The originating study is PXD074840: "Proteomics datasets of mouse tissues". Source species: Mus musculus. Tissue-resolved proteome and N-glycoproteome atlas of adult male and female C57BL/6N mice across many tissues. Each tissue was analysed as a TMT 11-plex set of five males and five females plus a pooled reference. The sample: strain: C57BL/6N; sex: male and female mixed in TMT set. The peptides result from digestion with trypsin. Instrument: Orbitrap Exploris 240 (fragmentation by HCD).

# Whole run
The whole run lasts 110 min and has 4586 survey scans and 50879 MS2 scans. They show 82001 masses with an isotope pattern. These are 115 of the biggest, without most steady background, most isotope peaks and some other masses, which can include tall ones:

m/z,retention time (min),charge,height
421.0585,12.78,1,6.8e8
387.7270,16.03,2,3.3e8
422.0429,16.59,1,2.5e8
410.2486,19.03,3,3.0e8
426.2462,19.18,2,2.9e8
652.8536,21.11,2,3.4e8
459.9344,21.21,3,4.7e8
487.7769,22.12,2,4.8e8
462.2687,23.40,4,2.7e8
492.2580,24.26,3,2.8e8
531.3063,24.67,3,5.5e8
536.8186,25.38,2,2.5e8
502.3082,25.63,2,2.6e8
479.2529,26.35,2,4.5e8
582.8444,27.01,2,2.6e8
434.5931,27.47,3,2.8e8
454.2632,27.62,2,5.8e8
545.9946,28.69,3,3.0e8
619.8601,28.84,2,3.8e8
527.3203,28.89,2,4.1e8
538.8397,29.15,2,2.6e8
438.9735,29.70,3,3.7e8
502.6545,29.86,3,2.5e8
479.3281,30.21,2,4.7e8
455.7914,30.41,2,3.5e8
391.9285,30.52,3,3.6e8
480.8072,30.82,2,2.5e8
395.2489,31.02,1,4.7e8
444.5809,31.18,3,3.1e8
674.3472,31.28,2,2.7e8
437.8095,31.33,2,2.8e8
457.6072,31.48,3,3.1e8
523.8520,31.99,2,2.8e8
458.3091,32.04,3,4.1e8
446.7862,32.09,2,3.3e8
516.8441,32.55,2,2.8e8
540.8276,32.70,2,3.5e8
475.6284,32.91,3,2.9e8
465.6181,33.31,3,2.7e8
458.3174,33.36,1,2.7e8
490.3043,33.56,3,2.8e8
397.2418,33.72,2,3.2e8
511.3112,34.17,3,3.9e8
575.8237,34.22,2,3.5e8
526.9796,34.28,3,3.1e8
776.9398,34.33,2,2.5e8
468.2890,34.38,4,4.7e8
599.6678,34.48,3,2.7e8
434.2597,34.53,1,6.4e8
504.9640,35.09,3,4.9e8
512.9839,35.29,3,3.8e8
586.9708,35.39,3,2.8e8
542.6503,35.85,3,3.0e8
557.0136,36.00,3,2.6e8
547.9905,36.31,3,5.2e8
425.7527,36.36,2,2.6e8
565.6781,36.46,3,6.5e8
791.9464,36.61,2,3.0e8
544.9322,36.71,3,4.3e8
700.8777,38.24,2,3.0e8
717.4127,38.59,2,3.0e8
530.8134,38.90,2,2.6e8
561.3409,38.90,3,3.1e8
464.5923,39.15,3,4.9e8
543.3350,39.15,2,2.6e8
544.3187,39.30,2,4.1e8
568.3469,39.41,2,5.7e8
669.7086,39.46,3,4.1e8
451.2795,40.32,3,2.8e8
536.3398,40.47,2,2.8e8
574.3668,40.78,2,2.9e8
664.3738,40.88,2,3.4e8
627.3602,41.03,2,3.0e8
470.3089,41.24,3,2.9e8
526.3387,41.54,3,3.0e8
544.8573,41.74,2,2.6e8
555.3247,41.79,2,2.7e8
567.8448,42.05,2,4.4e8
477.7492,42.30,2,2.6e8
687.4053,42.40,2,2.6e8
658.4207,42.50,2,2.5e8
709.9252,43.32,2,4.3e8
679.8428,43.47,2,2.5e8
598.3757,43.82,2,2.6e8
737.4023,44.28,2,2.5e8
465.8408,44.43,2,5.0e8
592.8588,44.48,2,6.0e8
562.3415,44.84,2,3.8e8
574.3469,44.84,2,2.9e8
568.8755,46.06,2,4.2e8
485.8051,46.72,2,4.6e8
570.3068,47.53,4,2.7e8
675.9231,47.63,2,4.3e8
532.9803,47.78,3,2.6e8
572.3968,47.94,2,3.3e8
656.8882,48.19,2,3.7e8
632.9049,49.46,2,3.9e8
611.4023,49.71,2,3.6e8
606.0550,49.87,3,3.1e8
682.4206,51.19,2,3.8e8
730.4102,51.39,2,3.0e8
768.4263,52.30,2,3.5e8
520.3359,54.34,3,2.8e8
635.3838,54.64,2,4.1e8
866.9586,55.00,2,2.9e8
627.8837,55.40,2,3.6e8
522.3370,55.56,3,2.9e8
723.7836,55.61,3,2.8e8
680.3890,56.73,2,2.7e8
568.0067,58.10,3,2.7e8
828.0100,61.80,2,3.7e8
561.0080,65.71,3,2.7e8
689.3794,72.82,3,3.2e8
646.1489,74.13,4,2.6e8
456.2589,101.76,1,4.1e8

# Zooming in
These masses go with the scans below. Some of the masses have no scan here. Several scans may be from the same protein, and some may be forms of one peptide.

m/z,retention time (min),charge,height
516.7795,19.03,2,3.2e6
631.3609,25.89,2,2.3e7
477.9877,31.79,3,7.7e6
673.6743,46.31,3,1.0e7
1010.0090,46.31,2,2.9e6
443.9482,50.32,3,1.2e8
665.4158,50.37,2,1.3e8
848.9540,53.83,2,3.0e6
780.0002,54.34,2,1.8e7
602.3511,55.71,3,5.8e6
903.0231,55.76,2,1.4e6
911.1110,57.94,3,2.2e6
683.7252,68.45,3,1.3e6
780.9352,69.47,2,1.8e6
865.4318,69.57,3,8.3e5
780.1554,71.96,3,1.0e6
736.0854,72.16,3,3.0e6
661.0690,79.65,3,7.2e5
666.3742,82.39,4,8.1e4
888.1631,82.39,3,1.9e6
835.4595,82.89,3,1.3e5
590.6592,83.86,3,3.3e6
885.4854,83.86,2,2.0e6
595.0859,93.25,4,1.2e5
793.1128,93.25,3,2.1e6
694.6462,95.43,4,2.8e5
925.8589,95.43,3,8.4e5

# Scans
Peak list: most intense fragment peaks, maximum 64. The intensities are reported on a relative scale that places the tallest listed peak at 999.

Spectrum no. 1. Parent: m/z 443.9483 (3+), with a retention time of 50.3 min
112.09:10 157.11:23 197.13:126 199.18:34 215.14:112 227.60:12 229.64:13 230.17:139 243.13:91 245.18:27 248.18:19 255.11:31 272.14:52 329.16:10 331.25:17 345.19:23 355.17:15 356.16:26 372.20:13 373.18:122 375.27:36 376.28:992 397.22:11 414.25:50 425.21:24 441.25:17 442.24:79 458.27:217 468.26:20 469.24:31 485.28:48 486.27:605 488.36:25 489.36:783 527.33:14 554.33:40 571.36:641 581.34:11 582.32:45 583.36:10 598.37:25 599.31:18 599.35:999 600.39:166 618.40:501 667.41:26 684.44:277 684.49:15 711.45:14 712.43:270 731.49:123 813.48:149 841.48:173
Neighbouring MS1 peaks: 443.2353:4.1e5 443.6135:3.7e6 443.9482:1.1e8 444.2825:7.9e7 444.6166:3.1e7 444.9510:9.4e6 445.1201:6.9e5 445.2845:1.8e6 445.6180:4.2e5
Ion assignments:
y1 +K(tmt) 376.28
y2 +L 489.36
y2++ 245.18
y3 +E 618.40
y4 +L 731.49
b4 486.27
b5 +L 599.35
b6 +L 712.43
b7 +E 841.48
y3-H2O 600.39
b4-H2O 468.26
b4-NH3 469.24
b5-H2O 581.34
b5-NH3 582.32
a4 458.27
a5 571.36
a6 684.44
a7 813.48
internal-LE-CO 215.14
internal-LE 243.13
imm. R-NH3 112.09
cleaved tag 230.17
Proposed peptide: SRLELLELK(tmt) (prob. 0.65); or SRELLLELK(tmt) (prob. 0.30)
Source protein: SH3 domain-containing protein 21 (Sh3d21, Q7TSG5), if the peptide is right

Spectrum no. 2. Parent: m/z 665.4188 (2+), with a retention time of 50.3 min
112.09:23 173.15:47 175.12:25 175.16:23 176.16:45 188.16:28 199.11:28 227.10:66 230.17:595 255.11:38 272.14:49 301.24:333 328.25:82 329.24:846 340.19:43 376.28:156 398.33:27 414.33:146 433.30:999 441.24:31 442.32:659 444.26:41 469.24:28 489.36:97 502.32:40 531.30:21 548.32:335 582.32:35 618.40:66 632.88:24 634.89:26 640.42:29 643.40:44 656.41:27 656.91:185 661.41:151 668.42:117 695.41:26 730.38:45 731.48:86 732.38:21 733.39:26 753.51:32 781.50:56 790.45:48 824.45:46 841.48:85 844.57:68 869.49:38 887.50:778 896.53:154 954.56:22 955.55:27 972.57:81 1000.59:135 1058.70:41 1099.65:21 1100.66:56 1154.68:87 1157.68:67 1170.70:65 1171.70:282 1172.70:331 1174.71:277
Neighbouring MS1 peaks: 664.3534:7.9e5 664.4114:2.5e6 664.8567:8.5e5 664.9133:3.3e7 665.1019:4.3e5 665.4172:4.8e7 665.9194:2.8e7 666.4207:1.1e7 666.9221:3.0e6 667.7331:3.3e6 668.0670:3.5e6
Ion assignments:
y1 +K(tmt) 376.28
y2 +L 489.36
y3 +E 618.40
y4 +L 731.48
y5 +L 844.57
b7 841.48
b8 +L 954.56
b4-NH3 469.24
b5-NH3 582.32
b6-NH3 695.41
b7-NH3 824.45
p-H2O++ 656.41
p-NH3++ 656.91
imm. R-NH3 112.09
cleaved tag 230.17
Proposed peptide: SRLELLELK(tmt) (prob. 0.85); or anything else (prob. 0.15)
Source protein: SH3 domain-containing protein 21 (Sh3d21, Q7TSG5)

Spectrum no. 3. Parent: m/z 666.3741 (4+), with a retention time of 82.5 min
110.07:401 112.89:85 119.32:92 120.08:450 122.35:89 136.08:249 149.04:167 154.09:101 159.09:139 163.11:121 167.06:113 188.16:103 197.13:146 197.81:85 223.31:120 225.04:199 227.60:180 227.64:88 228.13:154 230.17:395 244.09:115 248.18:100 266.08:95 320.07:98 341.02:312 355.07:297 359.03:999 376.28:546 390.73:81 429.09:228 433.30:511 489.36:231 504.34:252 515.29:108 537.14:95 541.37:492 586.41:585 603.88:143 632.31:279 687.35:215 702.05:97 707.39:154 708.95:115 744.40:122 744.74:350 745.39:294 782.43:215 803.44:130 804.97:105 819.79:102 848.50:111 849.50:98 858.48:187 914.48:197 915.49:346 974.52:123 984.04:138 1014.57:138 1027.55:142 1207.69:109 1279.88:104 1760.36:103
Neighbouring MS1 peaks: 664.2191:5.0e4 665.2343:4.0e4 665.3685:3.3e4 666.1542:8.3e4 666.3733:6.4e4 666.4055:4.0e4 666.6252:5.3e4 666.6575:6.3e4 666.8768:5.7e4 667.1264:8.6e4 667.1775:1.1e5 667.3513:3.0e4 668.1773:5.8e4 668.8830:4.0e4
Ion assignments:
y1 +K(tmt) 376.28
y2 +G 433.30
y6 848.50
b4 632.31
b5 +L 745.39
b6 +L 858.48
b7 +G 915.49
b8 +V 1014.57
cleaved tag 230.17
Proposed peptide: (tmt)-GTDELLGVMDQVTIINSTLGK(tmt) (prob. 0.90)
Source protein: 2-amino-3-ketobutyrate coenzyme A ligase, mitochondrial (Gcat, O88986)

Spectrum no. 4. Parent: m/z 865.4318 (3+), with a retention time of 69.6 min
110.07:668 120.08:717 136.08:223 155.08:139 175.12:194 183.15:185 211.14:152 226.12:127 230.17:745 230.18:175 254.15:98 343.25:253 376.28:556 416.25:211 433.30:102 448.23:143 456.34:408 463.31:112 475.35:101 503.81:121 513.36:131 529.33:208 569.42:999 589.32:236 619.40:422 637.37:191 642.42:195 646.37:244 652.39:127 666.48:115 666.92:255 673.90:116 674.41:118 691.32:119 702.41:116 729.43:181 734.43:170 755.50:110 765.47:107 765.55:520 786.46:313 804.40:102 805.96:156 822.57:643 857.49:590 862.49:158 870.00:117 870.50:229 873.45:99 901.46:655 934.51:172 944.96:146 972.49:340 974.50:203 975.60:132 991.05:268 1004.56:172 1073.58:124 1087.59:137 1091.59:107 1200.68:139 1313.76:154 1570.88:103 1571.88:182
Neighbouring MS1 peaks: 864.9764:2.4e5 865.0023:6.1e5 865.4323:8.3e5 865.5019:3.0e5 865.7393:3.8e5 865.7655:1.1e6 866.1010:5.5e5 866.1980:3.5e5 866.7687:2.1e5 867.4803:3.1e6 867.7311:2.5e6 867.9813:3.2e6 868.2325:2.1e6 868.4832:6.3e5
Ion assignments:
y1 +R 175.12
y3 +IC(cam) 448.23
y5 +QD 691.32
y6 +L 804.40
y7 +P 901.46
y8 +A 972.49
b1 +(tmt)-L 343.25
b3 +VA 513.36
b5 +TD 729.43
b6 +G 786.46
b7 +A 857.49
b8 +F 1004.56
b9 +S 1091.59
b9-H2O 1073.58
imm. F 120.08
cleaved tag 230.17
Proposed peptide: (tmt)-LVATDGAFSMDGDIAPLQDIC(cam)R (prob. 0.99)
Source protein: 2-amino-3-ketobutyrate coenzyme A ligase, mitochondrial (Gcat, O88986)

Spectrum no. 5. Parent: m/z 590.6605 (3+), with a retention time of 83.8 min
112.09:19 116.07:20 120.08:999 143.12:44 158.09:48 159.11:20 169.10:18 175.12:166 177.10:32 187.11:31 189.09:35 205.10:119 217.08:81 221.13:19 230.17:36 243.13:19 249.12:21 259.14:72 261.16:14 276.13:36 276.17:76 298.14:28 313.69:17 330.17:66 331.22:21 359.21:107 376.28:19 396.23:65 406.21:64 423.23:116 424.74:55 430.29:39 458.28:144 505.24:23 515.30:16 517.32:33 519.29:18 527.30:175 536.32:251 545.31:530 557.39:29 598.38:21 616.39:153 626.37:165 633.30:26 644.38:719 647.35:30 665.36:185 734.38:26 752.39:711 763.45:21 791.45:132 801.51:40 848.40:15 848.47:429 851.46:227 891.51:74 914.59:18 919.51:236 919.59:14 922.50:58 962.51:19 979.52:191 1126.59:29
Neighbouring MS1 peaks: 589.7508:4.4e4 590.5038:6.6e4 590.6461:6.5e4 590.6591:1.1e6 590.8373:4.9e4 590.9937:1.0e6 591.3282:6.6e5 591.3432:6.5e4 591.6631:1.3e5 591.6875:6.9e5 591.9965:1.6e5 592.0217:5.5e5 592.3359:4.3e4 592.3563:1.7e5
Ion assignments:
y1 +R 175.12
y2 +T 276.17
y3 +F 423.23
y4 +L 536.32
y5 +E 665.36
y6 +S 752.39
y7 +V 851.46
y8 +A 922.50
y9 +G 979.52
y10 +F 1126.59
b1 +(tmt)-E 359.21
b2 +V 458.28
b3 +S 545.31
b4 +V 644.38
b5 +F 791.45
b6 +G 848.47
b7 +A 919.51
y1-NH3 158.09
y2-NH3 259.14
y3-NH3 406.21
y4-NH3 519.29
y5-H2O 647.35
y6-H2O 734.38
b3-H2O 527.30
b4-H2O 626.37
a1 331.22
a2 430.29
a3 517.32
a4 616.39
a5 763.45
a7 891.51
internal-VS-CO 159.11
internal-VS-H2O 169.10
internal-FG-CO 177.10
internal-VS 187.11
internal-SE-CO 189.09
internal-FG 205.10
internal-SE 217.08
internal-FT-CO 221.13
internal-EL 243.13
internal-FT 249.12
internal-LF 261.16
internal-FGA 276.13
internal-SEL 330.17
imm. R-NH3 112.09
imm. F 120.08
cleaved tag 230.17
Proposed peptide: (tmt)-EVSVFGAVSELFTR (prob. 0.99)
Source protein: Hydroxymethylglutaryl-CoA lyase, mitochondrial (Hmgcl, P38060)

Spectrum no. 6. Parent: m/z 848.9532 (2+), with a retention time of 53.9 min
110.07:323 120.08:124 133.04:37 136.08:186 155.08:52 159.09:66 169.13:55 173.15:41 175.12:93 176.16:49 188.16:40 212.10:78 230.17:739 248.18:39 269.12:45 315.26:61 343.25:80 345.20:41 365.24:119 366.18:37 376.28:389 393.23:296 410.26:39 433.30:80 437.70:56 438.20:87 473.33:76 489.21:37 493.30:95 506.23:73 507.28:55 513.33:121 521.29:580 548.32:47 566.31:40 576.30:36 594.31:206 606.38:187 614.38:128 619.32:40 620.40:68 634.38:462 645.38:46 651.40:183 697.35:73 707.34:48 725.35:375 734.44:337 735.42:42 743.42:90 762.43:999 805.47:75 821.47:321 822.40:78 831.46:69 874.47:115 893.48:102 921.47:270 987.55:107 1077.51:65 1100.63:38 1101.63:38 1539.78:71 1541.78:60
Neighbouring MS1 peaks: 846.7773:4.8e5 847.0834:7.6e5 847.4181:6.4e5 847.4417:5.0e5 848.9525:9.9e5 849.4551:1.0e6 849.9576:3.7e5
Ion assignments:
y1 +K(tmt) 376.28
y3 +ML 620.40
y4 +D 735.42
b1 +(tmt)-L 343.25
b4 +SSQ 645.38
b8 1077.51
a1 315.26
cleaved tag 230.17
Proposed peptide: (tmt)-LSSQMADDMLK(tmt) (prob. 0.90)
Source protein: 2-amino-3-ketobutyrate coenzyme A ligase, mitochondrial (Gcat, O88986)

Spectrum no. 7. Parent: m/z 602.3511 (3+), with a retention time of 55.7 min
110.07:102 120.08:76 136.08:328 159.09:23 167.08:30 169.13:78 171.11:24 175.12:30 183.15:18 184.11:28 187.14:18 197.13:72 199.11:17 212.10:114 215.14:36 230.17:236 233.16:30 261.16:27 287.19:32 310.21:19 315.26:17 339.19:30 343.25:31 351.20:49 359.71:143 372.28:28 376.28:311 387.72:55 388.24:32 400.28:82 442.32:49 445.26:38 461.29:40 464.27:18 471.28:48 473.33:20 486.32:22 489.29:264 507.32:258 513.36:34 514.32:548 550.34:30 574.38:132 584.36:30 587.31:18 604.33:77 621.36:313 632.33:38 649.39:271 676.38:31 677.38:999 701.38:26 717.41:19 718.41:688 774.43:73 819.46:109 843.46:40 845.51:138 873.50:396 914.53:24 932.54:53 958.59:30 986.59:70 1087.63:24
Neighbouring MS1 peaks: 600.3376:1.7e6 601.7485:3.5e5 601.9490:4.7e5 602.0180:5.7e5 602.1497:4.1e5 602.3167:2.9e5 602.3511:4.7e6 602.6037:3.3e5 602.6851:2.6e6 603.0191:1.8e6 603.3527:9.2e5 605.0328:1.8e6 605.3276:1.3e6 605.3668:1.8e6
Ion assignments:
y1 +K(tmt) 376.28
y2 +M 507.32
y3 +N 621.36
y4 +P 718.41
y4++ 359.71
y5 +T 819.46
y6 +L 932.54
b1 +(tmt)-G 287.19
b2 +I 400.28
b3 +N 514.32
b4 +Y 677.38
b5 +P 774.43
b6 +V 873.50
b7 +L 986.59
b8 +T 1087.63
y3-NH3 604.33
y4-NH3 701.38
y4-NH3++ 351.20
y6-H2O 914.53
a2 372.28
a3 486.32
a4 649.39
a6 845.51
a7 958.59
internal-PV-CO 169.13
internal-TP-CO 171.11
internal-PN-CO 184.11
internal-LT-CO 187.14
internal-PV 197.13
internal-TP 199.11
internal-PN 212.10
internal-LT 215.14
internal-PVL 310.21
imm. Y 136.08
cleaved tag 230.17
Proposed peptide: (tmt)-GINYPVLTPNMK(tmt) (prob. 0.99)
Source protein: Hydroxymethylglutaryl-CoA lyase, mitochondrial (Hmgcl, P38060)

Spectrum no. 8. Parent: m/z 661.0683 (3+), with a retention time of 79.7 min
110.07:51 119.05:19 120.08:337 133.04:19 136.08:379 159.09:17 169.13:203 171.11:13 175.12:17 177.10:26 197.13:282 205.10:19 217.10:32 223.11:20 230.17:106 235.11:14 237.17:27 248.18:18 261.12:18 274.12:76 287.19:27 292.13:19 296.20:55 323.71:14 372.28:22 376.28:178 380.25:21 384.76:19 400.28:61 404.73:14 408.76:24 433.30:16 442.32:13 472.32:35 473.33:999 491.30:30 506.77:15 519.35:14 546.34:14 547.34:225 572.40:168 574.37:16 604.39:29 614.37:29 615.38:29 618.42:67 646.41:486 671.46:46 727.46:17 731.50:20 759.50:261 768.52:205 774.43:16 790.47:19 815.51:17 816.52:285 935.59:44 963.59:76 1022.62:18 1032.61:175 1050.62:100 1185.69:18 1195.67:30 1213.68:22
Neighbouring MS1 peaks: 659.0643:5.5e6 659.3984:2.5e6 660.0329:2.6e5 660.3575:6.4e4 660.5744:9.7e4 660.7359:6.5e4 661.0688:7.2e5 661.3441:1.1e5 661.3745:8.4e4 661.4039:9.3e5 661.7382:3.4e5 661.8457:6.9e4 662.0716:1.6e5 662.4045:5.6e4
Ion assignments:
y1 +K(tmt) 376.28
y2 +P 473.33
y2++ 237.17
y3 +V 572.40
y4 +V 671.46
y5 +P 768.52
y5++ 384.76
b1 +(tmt)-G 287.19
b2 +I 400.28
b3 +F 547.34
b4 +V 646.41
b5 +I 759.50
b6 +G 816.52
b7 +F 963.59
b8 +S 1050.62
b9 +Y 1213.68
b8-H2O 1032.61
b9-H2O 1195.67
a2 372.28
a3 519.35
a4 618.42
a5 731.50
a7 935.59
a8 1022.62
a9 1185.69
internal-PV-CO 169.13
internal-IG 171.11
internal-GF-CO 177.10
internal-PV 197.13
internal-GF 205.10
internal-FS-H2O 217.10
internal-FS 235.11
internal-YP 261.12
internal-GFS-H2O 274.12
internal-GFS 292.13
internal-PVV 296.20
imm. F 120.08
imm. Y 136.08
cleaved tag 230.17
Proposed peptide: (tmt)-GIFVIGFSYPVVPK(tmt) (prob. 0.99)
Source protein: 2-amino-3-ketobutyrate coenzyme A ligase, mitochondrial (Gcat, O88986)

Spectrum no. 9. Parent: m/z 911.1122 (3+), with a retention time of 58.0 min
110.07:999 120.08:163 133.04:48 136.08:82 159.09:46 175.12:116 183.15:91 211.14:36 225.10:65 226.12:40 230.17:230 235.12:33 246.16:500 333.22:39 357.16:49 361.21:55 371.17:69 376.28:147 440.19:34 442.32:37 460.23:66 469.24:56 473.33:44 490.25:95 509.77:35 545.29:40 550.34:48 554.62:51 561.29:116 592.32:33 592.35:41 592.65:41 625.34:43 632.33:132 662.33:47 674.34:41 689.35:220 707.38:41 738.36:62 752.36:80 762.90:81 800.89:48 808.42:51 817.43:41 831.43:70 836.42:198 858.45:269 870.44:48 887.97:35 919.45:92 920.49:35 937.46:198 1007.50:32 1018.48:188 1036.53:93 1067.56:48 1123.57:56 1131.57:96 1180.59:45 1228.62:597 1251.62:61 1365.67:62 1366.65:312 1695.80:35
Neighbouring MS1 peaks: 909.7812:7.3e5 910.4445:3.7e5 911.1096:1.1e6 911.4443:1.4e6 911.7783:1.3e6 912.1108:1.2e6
Ion assignments:
y1 +R 175.12
y2 +A 246.16
y6 662.33
y8 +PV 858.45
y9 +C(cam) 1018.48
y10 +I 1131.57
y11 +P 1228.62
y12 +H 1365.67
y16 1695.80
b1 +(tmt)-M 361.21
b2 +E 490.25
b3 +A 561.29
b4 +A 632.33
b5 +G 689.35
b6 +F 836.42
b7 +T 937.46
b8 +V 1036.53
b9 +S 1123.57
b10 +G 1180.59
b11 +A 1251.62
b12 +D 1366.65
b13++ +H 752.36
b14++ +P 800.89
y12-H2O++ 674.34
b7-H2O 919.45
a1 333.22
a6 808.42
internal-PI-CO 183.15
internal-PI 211.14
internal-HP 235.12
internal-C(cam)PV 357.16
internal-PIC(cam) 371.17
imm. H 110.07
imm. F 120.08
imm. C(cam) 133.04
cleaved tag 230.17
Proposed peptide: (tmt)-MEAAGFTVSGADHPIC(cam)PVMLGDAR (prob. 0.99)
Source protein: 2-amino-3-ketobutyrate coenzyme A ligase, mitochondrial (Gcat, O88986)

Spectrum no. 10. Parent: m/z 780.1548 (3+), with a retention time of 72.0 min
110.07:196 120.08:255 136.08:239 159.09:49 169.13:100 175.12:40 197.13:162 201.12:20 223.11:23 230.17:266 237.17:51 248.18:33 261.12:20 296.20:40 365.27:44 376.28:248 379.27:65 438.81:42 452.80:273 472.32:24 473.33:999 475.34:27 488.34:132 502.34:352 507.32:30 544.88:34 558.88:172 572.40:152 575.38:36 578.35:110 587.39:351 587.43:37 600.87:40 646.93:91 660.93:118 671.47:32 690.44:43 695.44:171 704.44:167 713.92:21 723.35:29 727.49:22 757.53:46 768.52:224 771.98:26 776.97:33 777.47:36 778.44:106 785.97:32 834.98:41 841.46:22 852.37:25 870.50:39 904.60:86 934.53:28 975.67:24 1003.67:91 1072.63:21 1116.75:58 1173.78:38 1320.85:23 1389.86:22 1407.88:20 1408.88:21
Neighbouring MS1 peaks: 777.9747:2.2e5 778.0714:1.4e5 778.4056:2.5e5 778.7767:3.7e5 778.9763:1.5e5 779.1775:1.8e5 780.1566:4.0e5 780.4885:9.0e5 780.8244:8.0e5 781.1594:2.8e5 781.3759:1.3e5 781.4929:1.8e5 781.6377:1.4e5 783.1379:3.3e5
Compared with scan 8, the neutral mass is about 357.26 Da heavier. Recurring here: that scan's y1, y2, y2++, y3, y4 and y5. Moved by the same mass: that scan's b2 to 757.53 (b3 here), b3 to 904.60 (b4 here), b4 to 1003.67 (b5 here), b5 to 1116.75 (b6 here), b6 to 1173.78 (b7 here).
Ion assignments:
y1 +K(tmt) 376.28
y2 +P 473.33
y2++ 237.17
y3 +V 572.40
y4 +V 671.47
y5 +P 768.52
b1 +(tmt)-K(tmt) 587.43
b3 +GI 757.53
b3++ 379.27
b4 +F 904.60
b4++ 452.80
b5 +V 1003.67
b5++ 502.34
b6 +I 1116.75
b6++ 558.88
b7 +G 1173.78
b7++ 587.39
b8 +F 1320.85
b8++ 660.93
b9 +S 1407.88
b9++ 704.44
b10++ +Y 785.97
b9-H2O 1389.86
b9-H2O++ 695.44
b10-H2O++ 776.97
b10-NH3++ 777.47
a5 975.67
internal-PV-CO 169.13
internal-PV 197.13
internal-YP 261.12
internal-PVV 296.20
imm. F 120.08
imm. Y 136.08
cleaved tag 230.17
b9 isotope 1408.88
Proposed peptide: (tmt)-K(tmt)GIFVIGFSYPVVPK(tmt) (prob. 0.99)
Source protein: 2-amino-3-ketobutyrate coenzyme A ligase, mitochondrial (Gcat, O88986)

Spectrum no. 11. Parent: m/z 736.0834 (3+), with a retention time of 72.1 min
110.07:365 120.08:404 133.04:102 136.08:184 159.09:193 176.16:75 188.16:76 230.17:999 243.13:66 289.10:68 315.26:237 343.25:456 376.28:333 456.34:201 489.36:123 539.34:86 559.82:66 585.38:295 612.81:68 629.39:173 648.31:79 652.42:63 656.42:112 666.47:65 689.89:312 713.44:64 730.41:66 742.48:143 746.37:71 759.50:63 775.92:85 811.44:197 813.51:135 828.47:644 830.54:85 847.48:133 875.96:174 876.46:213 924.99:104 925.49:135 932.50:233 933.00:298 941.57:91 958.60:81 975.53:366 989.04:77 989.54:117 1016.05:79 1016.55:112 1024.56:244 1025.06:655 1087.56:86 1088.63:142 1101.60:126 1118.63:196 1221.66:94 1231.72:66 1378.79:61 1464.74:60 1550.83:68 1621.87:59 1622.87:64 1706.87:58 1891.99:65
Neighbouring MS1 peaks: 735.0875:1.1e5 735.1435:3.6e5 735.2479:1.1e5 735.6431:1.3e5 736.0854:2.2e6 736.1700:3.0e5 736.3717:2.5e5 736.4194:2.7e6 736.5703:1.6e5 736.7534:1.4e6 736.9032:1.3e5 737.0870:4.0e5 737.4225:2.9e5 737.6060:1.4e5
Ion assignments:
y1 +K(tmt) 376.28
y4 +LNR 759.50
y5 +A 830.54
y6 +Q 958.60
y7 +C(cam) 1118.63
y7++ 559.82
y8 +I 1231.72
y9 +F 1378.79
y9++ 689.89
y11 +GD 1550.83
y11++ 775.92
y12 +A 1621.87
y12++ 811.44
y13++ +E 875.96
y14++ +L 932.50
b1 +(tmt)-L 343.25
b2 +L 456.34
b3 +E 585.38
b4 +A 656.42
b5 +G 713.44
b6 +D 828.47
b7 +F 975.53
y3-NH3 629.39
y4-NH3 742.48
y5-NH3 813.51
y6-NH3 941.57
y7-NH3 1101.60
a1 315.26
p-NH3+++ 730.41
internal-LE 243.13
internal-C(cam)Q 289.10
imm. F 120.08
imm. C(cam) 133.04
cleaved tag 230.17
y13++ isotope 876.46
y14++ isotope 933.00
y12 isotope 1622.87
Proposed peptide: (tmt)-LLEAGDFIC(cam)QALNRK(tmt) (prob. 0.99)
Source protein: Hydroxymethylglutaryl-CoA lyase, mitochondrial (Hmgcl, P38060)

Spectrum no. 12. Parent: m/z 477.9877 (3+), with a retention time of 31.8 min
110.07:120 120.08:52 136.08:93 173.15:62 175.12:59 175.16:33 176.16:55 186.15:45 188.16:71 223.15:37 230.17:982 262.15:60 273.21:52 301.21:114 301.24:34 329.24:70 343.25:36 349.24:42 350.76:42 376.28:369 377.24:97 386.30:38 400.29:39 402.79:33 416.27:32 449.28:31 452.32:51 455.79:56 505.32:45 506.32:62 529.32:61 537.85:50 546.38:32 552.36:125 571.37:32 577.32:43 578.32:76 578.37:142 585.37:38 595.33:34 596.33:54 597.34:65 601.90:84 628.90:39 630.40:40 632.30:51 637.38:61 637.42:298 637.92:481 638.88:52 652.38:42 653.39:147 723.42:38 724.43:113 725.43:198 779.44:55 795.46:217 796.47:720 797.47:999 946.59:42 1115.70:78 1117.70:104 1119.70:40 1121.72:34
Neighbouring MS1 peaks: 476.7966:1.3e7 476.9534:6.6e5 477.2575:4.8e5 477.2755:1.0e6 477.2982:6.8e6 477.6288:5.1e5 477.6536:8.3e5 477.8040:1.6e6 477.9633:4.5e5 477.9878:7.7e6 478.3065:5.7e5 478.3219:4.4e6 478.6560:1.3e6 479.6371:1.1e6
Ion assignments:
y1 +K(tmt) 376.28
y3++ +AK(tmt) 402.79
y4++ +V 452.32
y6++ +AE 552.36
b1 +(tmt)-V 329.24
b3 +AE 529.32
a1 301.24
cleaved tag 230.17
Proposed peptide: (tmt)-VAEVAK(tmt)K(tmt) (prob. 0.85); or anything else (prob. 0.15)
Source protein: Hydroxymethylglutaryl-CoA lyase, mitochondrial (Hmgcl, P38060)

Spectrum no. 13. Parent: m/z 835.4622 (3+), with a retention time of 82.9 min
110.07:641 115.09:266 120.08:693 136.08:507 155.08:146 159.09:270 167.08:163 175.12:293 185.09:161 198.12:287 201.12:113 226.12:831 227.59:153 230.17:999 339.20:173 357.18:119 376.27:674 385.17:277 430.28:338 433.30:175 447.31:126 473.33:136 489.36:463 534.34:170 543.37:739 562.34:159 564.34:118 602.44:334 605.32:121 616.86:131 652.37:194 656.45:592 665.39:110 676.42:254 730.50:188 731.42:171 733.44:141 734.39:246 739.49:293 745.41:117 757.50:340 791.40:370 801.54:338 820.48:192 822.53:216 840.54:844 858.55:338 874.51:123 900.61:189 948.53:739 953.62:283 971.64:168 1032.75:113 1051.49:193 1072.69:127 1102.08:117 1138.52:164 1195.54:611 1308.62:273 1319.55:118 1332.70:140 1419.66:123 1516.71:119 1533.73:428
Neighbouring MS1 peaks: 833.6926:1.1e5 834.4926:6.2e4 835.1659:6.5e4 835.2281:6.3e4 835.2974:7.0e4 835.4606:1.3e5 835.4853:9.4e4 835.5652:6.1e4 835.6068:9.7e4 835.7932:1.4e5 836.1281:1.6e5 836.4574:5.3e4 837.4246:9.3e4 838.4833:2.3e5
Ion assignments:
y1 +R 175.12
y5 605.32
y6 +W 791.40
y8 +ME 1051.49
y9 +S 1138.52
y10 +G 1195.54
y11 +I 1308.62
y13 +PQ 1533.73
b2 +(tmt)-SL 430.28
b3 +L 543.37
b4 +L 656.45
b5 +T 757.50
b6 +T 858.55
b7 +I 971.64
y12-NH3 1419.66
y13-NH3 1516.71
b5-H2O 739.49
b6-H2O 840.54
b7-H2O 953.62
internal-IPQ 339.20
imm. W 159.09
cleaved tag 230.17
Proposed peptide: (tmt)-SLLLTTIPQIGSMEWSETLR (prob. 0.99)
Source protein: S-methyl-5'-thioadenosine phosphorylase (Mtap, Q9CQ65)

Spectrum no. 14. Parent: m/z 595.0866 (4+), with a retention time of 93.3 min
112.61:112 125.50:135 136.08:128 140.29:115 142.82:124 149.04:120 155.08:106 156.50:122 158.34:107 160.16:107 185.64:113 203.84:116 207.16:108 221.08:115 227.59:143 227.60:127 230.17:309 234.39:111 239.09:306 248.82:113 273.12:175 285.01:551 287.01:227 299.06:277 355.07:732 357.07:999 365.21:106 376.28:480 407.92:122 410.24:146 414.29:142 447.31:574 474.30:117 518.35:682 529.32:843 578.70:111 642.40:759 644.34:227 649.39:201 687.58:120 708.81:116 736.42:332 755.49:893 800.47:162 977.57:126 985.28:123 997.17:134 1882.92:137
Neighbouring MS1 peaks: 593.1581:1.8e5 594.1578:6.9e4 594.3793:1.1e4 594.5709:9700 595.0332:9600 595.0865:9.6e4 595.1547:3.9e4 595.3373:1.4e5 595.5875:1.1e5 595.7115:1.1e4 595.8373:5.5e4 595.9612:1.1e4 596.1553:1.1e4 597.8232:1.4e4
Ion assignments:
y1 +K(tmt) 376.28
y2 +A 447.31
y3 +A 518.35
y4 +M 649.39
y5 +S 736.42
y7 +IQ 977.57
b2 +(tmt)-AL 414.29
b3 +D 529.32
b4 +L 642.40
b5 +L 755.49
internal-SNA 273.12
cleaved tag 230.17
Proposed peptide: (tmt)-ALDLLMESNAIIQSMAAK(tmt) (prob. 0.99)
Source protein: 2-amino-3-ketobutyrate coenzyme A ligase, mitochondrial (Gcat, O88986)

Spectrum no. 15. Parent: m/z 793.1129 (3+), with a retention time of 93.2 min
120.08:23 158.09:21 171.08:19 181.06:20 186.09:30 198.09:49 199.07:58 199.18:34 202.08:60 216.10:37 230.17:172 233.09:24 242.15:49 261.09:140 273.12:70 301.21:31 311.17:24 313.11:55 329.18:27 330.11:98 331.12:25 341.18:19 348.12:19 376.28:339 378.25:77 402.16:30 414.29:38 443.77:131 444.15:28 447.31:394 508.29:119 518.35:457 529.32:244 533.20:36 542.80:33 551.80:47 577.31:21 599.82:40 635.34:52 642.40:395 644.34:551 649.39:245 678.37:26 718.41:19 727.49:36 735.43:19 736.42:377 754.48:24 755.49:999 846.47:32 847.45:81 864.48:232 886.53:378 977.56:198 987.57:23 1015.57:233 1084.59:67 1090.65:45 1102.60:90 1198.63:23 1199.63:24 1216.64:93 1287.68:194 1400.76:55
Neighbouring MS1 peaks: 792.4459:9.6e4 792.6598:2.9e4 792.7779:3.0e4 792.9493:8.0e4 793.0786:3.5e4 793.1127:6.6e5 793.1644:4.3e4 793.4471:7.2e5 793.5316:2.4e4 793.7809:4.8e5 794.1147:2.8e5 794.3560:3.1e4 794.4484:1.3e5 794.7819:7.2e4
Same neutral mass as scan 14, at another charge and at about the same time. Shared peaks include scan 14's b4, b5, y1, y2, y3, y4, y5 and y7.
Ion assignments:
y1 +K(tmt) 376.28
y2 +A 447.31
y3 +A 518.35
y4 +M 649.39
y5 +S 736.42
y6 +Q 864.48
y7 +I 977.56
y8 +I 1090.65
b1 +(tmt)-A 301.21
b2 +L 414.29
b3 +D 529.32
b4 +L 642.40
b5 +L 755.49
b6 +M 886.53
b7 +E 1015.57
b8 +S 1102.60
b9 +N 1216.64
b10 +A 1287.68
b11 +I 1400.76
y5-H2O 718.41
y6-H2O 846.47
y6-NH3 847.45
b8-H2O 1084.59
b9-H2O 1198.63
a5 727.49
a7 987.57
internal-NA-CO 158.09
internal-NA 186.09
internal-QS-H2O 198.09
internal-SN 202.08
internal-QS 216.10
internal-ME-CO 233.09
internal-IQ 242.15
internal-ME 261.09
internal-SNA 273.12
internal-IQS-H2O 311.17
internal-ESN-H2O 313.11
internal-IQS 329.18
internal-MES-H2O 330.11
internal-ESN 331.12
internal-MES 348.12
internal-ESNA 402.16
cleaved tag 230.17
b9-H2O isotope 1199.63
Proposed peptide: (tmt)-ALDLLMESNAIIQSMAAK(tmt) (prob. 0.99)
Source protein: 2-amino-3-ketobutyrate coenzyme A ligase, mitochondrial (Gcat, O88986)

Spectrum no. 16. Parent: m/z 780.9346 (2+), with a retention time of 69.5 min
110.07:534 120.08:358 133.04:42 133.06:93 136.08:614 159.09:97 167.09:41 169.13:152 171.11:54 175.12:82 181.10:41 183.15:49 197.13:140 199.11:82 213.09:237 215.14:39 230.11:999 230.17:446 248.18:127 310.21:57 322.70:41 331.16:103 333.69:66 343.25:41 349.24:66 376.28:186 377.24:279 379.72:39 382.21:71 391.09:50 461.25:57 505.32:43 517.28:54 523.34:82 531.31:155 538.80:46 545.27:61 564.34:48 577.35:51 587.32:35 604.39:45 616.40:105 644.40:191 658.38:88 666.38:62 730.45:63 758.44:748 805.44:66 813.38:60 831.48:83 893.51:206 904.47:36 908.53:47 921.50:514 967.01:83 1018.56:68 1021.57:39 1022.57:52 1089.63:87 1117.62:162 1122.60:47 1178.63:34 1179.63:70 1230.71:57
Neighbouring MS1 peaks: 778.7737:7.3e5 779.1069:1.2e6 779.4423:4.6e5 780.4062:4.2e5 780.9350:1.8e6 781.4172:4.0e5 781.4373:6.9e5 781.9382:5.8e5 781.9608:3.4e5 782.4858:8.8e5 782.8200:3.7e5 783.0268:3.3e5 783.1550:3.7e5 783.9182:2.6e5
Ion assignments:
y1 +N 133.06
y2 +P 230.11
y3 +T 331.16
b1 +(tmt)-F 377.24
b3 +PG 531.31
b4 +I 644.40
b5 +N 758.44
b6 +Y 921.50
b7 +P 1018.56
b8 +V 1117.62
b9 +L 1230.71
y2-NH3 213.09
b6-NH3 904.47
a1 349.24
a4 616.40
a5 730.45
a6 893.51
a8 1089.63
internal-PV-CO 169.13
internal-GI 171.11
internal-TP-H2O 181.10
internal-PV 197.13
internal-TP 199.11
internal-LT 215.14
internal-PVL 310.21
internal-PGIN 382.21
internal-PGINY 545.27
imm. F 120.08
imm. Y 136.08
cleaved tag 230.17
Proposed peptide: (tmt)-FPGINYPVLTPN (prob. 0.99)
Source protein: Hydroxymethylglutaryl-CoA lyase, mitochondrial (Hmgcl, P38060)

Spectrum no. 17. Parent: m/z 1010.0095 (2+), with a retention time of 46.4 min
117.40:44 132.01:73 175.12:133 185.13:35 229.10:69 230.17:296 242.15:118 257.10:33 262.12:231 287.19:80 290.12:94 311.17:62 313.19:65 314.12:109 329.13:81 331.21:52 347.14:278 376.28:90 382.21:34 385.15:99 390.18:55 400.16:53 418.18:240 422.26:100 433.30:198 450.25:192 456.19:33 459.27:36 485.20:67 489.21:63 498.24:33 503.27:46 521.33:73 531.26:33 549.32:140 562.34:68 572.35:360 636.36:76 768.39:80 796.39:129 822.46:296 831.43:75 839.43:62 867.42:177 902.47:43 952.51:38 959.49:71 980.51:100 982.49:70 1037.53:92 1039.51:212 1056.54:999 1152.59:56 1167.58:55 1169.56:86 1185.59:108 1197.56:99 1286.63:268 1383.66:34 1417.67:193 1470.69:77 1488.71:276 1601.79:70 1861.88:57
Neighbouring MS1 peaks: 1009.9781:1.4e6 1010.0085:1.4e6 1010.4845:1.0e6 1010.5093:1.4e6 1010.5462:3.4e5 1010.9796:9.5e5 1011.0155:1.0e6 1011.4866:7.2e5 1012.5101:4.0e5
Ion assignments:
y1 +K(tmt) 376.28
y2 +G 433.30
y3 +E 562.34
y5 +PY 822.46
y6 +C(cam) 982.49
y7 +G 1039.51
y8 +L 1152.59
y10 +C(cam)A 1383.66
y11 +S 1470.69
b1 +(tmt)-G 287.19
b2 +Y 450.25
b3 +V 549.32
b4 +S 636.36
b5 +C(cam) 796.39
b6 +A 867.42
b7 +L 980.51
b8 +G 1037.53
b9 +C(cam) 1197.56
a2 422.26
a3 521.33
a5 768.39
a6 839.43
a7 952.51
a9 1169.56
internal-ALG 242.15
internal-VSC(cam)-H2O 329.13
internal-VSC(cam) 347.14
internal-VSC(cam)A 418.18
cleaved tag 230.17
Proposed peptide: (tmt)-GYVSC(cam)ALGC(cam)PYEGK(tmt) (prob. 0.99)
Source protein: Hydroxymethylglutaryl-CoA lyase, mitochondrial (Hmgcl, P38060)

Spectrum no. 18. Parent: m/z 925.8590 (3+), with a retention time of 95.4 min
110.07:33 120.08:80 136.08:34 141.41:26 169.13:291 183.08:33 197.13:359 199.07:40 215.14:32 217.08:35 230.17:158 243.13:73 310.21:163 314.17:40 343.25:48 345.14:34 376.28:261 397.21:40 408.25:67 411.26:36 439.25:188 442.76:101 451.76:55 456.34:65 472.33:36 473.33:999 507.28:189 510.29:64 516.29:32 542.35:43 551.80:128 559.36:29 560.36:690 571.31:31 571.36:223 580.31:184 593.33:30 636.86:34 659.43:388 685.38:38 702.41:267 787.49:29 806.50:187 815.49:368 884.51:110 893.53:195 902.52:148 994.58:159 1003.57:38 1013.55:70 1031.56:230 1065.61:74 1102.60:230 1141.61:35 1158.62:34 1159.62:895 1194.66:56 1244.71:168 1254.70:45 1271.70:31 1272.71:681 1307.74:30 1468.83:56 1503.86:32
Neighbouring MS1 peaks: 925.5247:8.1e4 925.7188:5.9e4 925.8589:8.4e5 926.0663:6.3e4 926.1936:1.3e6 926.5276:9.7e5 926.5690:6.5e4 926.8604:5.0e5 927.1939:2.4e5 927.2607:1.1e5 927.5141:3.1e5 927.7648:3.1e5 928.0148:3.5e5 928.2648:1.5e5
Ion assignments:
y1 +K(tmt) 376.28
y2 +P 473.33
y3 +S 560.36
y4 +V 659.43
y5 +F 806.50
y6 +S 893.53
y7 +T 994.58
y8 +A 1065.61
y9 +E 1194.66
y10 +I 1307.74
y12 +PV 1503.86
b1 +(tmt)-L 343.25
b2 +I 456.34
b3 +D 571.36
b4 +M 702.41
b5 +L 815.49
b6 +S 902.52
b7 +E 1031.56
b8 +A 1102.60
b9 +G 1159.62
b10 +L 1272.71
b12 +PV 1468.83
y3-H2O 542.35
b6-H2O 884.51
b7-H2O 1013.55
b9-H2O 1141.61
b10-H2O 1254.70
a5 787.49
a7 1003.57
a10 1244.71
internal-PV-CO 169.13
internal-PV 197.13
internal-SE-H2O 199.07
internal-IE-CO 215.14
internal-SE 217.08
internal-IE 243.13
internal-LPV 310.21
internal-IEA 314.17
internal-SEAG 345.14
internal-PVIE 439.25
internal-PVIEA 510.29
imm. F 120.08
cleaved tag 230.17
Proposed peptide: (tmt)-LIDMLSEAGLPVIEATSFVSPK(tmt) (prob. 0.99)
Source protein: Hydroxymethylglutaryl-CoA lyase, mitochondrial (Hmgcl, P38060)

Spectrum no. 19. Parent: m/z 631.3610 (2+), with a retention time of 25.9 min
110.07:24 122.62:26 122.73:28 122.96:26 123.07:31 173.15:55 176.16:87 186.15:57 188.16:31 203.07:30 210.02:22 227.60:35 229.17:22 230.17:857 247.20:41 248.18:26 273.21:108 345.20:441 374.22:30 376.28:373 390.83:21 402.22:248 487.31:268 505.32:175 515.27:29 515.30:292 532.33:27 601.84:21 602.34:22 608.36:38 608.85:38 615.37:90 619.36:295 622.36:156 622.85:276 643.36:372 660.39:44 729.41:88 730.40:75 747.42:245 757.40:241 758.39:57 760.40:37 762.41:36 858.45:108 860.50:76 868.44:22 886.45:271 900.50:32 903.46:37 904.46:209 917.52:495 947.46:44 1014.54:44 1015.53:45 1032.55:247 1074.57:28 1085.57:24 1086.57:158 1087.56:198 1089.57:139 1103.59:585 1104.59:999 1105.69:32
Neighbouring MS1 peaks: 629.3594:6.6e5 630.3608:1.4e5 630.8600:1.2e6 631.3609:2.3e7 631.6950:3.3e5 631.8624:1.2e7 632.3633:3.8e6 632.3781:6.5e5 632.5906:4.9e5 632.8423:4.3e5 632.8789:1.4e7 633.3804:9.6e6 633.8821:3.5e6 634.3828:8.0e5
Ion assignments:
y1 +K(tmt) 376.28
y2 +E 505.32
y3 +N 619.36
y4 +Q 747.42
y5 +L 860.50
y6 +G 917.52
b1 +(tmt)-D 345.20
b2 +G 402.22
b3 +L 515.30
b4 +Q 643.36
b5 +N 757.40
b6 +E 886.45
y3-NH3 602.34
y4-H2O 729.41
y4-NH3 730.40
y6-NH3 900.50
b6-H2O 868.44
a2 374.22
a3 487.31
a4 615.37
a6 858.45
p-H2O++ 622.36
p-NH3++ 622.85
cleaved tag 230.17
Proposed peptide: (tmt)-DGLQNEK(tmt) (prob. 0.99)
Source protein: Hydroxymethylglutaryl-CoA lyase, mitochondrial (Hmgcl, P38060) (or a close relative)

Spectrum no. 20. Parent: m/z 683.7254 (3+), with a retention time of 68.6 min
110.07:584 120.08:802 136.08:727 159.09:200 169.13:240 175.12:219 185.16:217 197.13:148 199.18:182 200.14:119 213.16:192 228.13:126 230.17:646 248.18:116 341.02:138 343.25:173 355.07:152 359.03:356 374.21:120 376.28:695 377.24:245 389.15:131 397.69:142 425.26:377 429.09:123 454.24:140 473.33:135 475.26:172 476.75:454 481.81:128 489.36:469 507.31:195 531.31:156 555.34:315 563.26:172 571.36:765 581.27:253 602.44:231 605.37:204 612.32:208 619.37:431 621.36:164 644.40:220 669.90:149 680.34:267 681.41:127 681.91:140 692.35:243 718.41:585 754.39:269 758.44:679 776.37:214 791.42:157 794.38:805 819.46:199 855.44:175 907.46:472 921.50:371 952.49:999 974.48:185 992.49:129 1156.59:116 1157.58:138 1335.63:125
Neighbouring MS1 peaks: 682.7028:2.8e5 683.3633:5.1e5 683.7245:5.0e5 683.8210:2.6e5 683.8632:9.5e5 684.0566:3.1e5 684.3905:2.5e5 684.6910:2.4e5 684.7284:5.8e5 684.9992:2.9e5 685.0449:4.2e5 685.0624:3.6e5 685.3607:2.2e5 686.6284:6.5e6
Relative to scan 7, this peptide measures about 244.12 Da heavier. Recurring here: scan 7's y1, y2, y3, y4 and y5. Moved by the same mass: that scan's b1 to 531.31 (b3 here), b2 to 644.40 (b4 here), b3 to 758.44 (b5 here), b4 to 921.50 (b6 here).
Ion assignments:
y1 +K(tmt) 376.28
y2 +M 507.31
y3 +N 621.36
y4 +P 718.41
y5 +T 819.46
b1 +(tmt)-F 377.24
b3 +PG 531.31
b4 +I 644.40
b5 +N 758.44
b6 +Y 921.50
imm. F 120.08
imm. Y 136.08
cleaved tag 230.17
Proposed peptide: (tmt)-FPGINYPVLTPNMK(tmt) (prob. 0.99)
Source protein: Hydroxymethylglutaryl-CoA lyase, mitochondrial (Hmgcl, P38060)

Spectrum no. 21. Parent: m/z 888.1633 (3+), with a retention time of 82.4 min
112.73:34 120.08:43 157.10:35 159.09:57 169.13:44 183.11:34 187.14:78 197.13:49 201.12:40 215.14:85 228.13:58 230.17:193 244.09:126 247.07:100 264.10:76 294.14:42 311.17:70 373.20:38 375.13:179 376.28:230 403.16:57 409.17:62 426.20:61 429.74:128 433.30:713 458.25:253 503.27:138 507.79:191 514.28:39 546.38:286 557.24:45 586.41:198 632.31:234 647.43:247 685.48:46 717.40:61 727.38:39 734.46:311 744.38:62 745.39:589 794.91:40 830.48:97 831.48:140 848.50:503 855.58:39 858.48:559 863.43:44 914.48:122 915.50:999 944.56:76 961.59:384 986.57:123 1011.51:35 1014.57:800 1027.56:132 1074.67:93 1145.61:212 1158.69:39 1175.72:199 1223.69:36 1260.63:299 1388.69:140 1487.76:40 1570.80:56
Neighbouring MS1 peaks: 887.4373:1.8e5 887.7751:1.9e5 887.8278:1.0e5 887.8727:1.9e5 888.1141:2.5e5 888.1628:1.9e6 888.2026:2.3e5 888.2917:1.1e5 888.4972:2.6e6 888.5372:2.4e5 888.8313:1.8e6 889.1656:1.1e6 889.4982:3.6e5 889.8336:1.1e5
Same neutral mass as scan 3, in a different charge state and at about the same time. Recurring here: that scan's b4, b5, b6, b7, b8, y1, y2 and y6.
Ion assignments:
y1 +K(tmt) 376.28
y2 +G 433.30
y3 +L 546.38
y4 +T 647.43
y5 +S 734.46
y6 +N 848.50
y7 +I 961.59
y8 +I 1074.67
y9 +T 1175.72
b3 +(tmt)-GTD 503.27
b4 +E 632.31
b5 +L 745.39
b6 +L 858.48
b7 +G 915.50
b8 +V 1014.57
b9 +M 1145.61
b10 +D 1260.63
b11 +Q 1388.69
b12 +V 1487.76
y6-H2O 830.48
y6-NH3 831.48
y7-NH3 944.56
y9-NH3 1158.69
b5-H2O 727.38
b13-H2O 1570.80
a5 717.40
a8 986.57
internal-GV 157.10
internal-VT-H2O 183.11
internal-TI-CO 187.14
internal-TI-H2O 197.13
internal-VT 201.12
internal-TI 215.14
internal-QV 228.13
internal-DQ 244.09
internal-MD 247.07
internal-MDQ 375.13
internal-GVMD 403.16
cleaved tag 230.17
Proposed peptide: (tmt)-GTDELLGVMDQVTIINSTLGK(tmt) (prob. 0.99)
Source protein: 2-amino-3-ketobutyrate coenzyme A ligase, mitochondrial (Gcat, O88986)
Likely interfering peptide: (tmt)-EAQELNLPVVGSQLVGLVPLK(tmt)/3 at m/z 887.87, with y3 586.41, y4 685.48, y6 855.58, b6 914.48, b7 1027.56, b9 1223.69

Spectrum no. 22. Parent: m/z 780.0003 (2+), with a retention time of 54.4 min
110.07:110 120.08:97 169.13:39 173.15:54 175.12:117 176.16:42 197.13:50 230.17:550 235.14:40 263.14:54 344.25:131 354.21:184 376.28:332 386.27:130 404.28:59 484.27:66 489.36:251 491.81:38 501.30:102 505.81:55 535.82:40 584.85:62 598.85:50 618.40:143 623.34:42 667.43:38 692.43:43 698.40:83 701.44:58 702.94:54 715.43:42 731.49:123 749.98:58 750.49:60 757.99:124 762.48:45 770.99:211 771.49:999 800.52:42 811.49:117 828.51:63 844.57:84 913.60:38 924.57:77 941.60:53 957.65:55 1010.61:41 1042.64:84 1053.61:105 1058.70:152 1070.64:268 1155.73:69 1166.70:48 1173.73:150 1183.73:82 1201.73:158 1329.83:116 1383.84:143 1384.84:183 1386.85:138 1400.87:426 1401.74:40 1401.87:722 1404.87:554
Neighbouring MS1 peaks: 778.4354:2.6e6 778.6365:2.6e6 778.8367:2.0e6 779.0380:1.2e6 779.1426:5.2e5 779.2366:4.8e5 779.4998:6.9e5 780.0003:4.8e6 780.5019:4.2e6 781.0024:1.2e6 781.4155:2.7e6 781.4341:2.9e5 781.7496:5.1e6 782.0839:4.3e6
Relative to scan 2, the neutral mass is about 229.16 Da heavier. The peaks in common include that scan's y1, y2, y3, y4 and y5. Shifted by that mass: scan 2's b7 to 1070.64, b8 to 1183.73.
Ion assignments:
y1 +K(tmt) 376.28
y2 +L 489.36
y3 +E 618.40
y4 +L 731.49
y5 +L 844.57
b4 715.43
b5 +L 828.51
b6 +L 941.60
b7 +E 1070.64
b7++ 535.82
b8 +L 1183.73
b4-NH3 698.40
b5-NH3 811.49
b6-NH3 924.57
b7-NH3 1053.61
b8-NH3 1166.70
a5 800.52
a6 913.60
a7 1042.64
a8 1155.73
p-H2O++ 770.99
p-NH3++ 771.49
cleaved tag 230.17
Proposed peptide: (tmt)-SRLELLELK(tmt) (prob. 0.65); or (tmt)-RSLELLELK(tmt) (prob. 0.35)
Source protein: SH3 domain-containing protein 21 (Sh3d21, Q7TSG5), if the peptide is right

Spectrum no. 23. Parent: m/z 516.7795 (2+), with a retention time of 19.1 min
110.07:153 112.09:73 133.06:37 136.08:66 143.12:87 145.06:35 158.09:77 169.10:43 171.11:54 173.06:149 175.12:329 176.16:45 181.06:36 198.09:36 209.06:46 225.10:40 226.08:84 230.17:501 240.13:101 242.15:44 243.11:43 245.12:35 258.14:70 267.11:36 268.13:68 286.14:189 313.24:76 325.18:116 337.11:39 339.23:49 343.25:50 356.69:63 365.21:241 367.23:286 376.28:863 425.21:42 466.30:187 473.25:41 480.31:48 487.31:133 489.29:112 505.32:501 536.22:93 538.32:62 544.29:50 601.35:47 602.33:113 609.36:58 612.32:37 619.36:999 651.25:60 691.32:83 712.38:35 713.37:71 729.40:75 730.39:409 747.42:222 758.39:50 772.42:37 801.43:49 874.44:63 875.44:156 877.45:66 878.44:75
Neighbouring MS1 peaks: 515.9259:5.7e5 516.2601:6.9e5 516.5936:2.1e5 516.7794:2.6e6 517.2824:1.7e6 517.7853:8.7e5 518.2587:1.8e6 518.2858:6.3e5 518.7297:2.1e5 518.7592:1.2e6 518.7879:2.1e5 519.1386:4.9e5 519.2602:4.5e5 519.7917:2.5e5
Relative to scan 19, this peptide measures about 229.16 Da lighter. The peaks in common include that scan's y1, y2, y3 and y4. Moved by the same mass: that scan's b2 to 173.06, b3 to 286.14.
Ion assignments:
y1 +K(tmt) 376.28
y2 +E 505.32
y3 +N 619.36
y4 +Q 747.42
b2 +DG 173.06
b3 +L 286.14
y2-H2O 487.31
y3-H2O 601.35
y3-NH3 602.33
y4-H2O 729.40
y4-NH3 730.39
y4-H2O++ 365.21
b3-H2O 268.13
a2 145.06
a3 258.14
internal-GL-CO 143.12
internal-GL 171.11
internal-LQ 242.15
internal-QN 243.11
cleaved tag 230.17
Proposed peptide: DGLQNEK(tmt) (prob. 0.98)
Source protein: Hydroxymethylglutaryl-CoA lyase, mitochondrial (Hmgcl, P38060) (or a close relative)

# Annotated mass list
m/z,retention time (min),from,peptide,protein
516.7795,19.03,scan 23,DGLQNEK(tmt),Hmgcl (or a close relative)
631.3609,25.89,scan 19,(tmt)-DGLQNEK(tmt),Hmgcl (or a close relative)
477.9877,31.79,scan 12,(tmt)-VAEVAK(tmt)K(tmt),Hmgcl
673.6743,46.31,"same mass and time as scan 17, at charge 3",(tmt)-GYVSC(cam)ALGC(cam)PYEGK(tmt),Hmgcl
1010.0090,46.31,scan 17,(tmt)-GYVSC(cam)ALGC(cam)PYEGK(tmt),Hmgcl
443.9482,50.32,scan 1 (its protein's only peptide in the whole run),SRLELLELK(tmt) (uncertain),"Sh3d21, if the peptide is right (rests on one peptide)"
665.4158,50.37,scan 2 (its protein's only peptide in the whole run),SRLELLELK(tmt),Sh3d21 (rests on one peptide)
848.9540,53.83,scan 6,(tmt)-LSSQMADDMLK(tmt),Gcat
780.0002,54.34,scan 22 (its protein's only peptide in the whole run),(tmt)-SRLELLELK(tmt) (uncertain),"Sh3d21, if the peptide is right (rests on one peptide)"
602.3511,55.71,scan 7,(tmt)-GINYPVLTPNMK(tmt),Hmgcl
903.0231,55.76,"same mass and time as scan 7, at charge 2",(tmt)-GINYPVLTPNMK(tmt),Hmgcl
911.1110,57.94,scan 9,(tmt)-MEAAGFTVSGADHPIC(cam)PVMLGDAR,Gcat
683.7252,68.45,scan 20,(tmt)-FPGINYPVLTPNMK(tmt),Hmgcl
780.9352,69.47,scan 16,(tmt)-FPGINYPVLTPN,Hmgcl
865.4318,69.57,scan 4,(tmt)-LVATDGAFSMDGDIAPLQDIC(cam)R,Gcat
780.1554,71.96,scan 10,(tmt)-K(tmt)GIFVIGFSYPVVPK(tmt),Gcat
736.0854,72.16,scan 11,(tmt)-LLEAGDFIC(cam)QALNRK(tmt),Hmgcl
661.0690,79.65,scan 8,(tmt)-GIFVIGFSYPVVPK(tmt),Gcat
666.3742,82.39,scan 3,(tmt)-GTDELLGVMDQVTIINSTLGK(tmt),Gcat
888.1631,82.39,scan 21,(tmt)-GTDELLGVMDQVTIINSTLGK(tmt),Gcat
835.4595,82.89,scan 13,(tmt)-SLLLTTIPQIGSMEWSETLR,Mtap
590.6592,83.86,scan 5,(tmt)-EVSVFGAVSELFTR,Hmgcl
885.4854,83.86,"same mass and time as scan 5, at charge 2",(tmt)-EVSVFGAVSELFTR,Hmgcl
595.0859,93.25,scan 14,(tmt)-ALDLLMESNAIIQSMAAK(tmt),Gcat
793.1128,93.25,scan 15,(tmt)-ALDLLMESNAIIQSMAAK(tmt),Gcat
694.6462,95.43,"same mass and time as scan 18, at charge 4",(tmt)-LIDMLSEAGLPVIEATSFVSPK(tmt),Hmgcl
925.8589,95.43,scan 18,(tmt)-LIDMLSEAGLPVIEATSFVSPK(tmt),Hmgcl

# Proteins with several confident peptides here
- Scans 3, 4, 6, 8, 9, 10, 14, 15 and 21: 7 peptides of 2-amino-3-ketobutyrate coenzyme A ligase, mitochondrial (Gcat, O88986). These scans cover residues 195-216, 242-262, 306-323 and 331-380 of its 416 residues.
- Scans 5, 7, 11, 12, 16, 17, 18, 19, 20 and 23: 9 peptides of Hydroxymethylglutaryl-CoA lyase, mitochondrial (Hmgcl, P38060). These scans cover residues 42-48, 59-80, 98-111, 123-136, 166-179, 185-191 and 299-313 of its 325 residues. 1 of the peptides could also come from a close relative.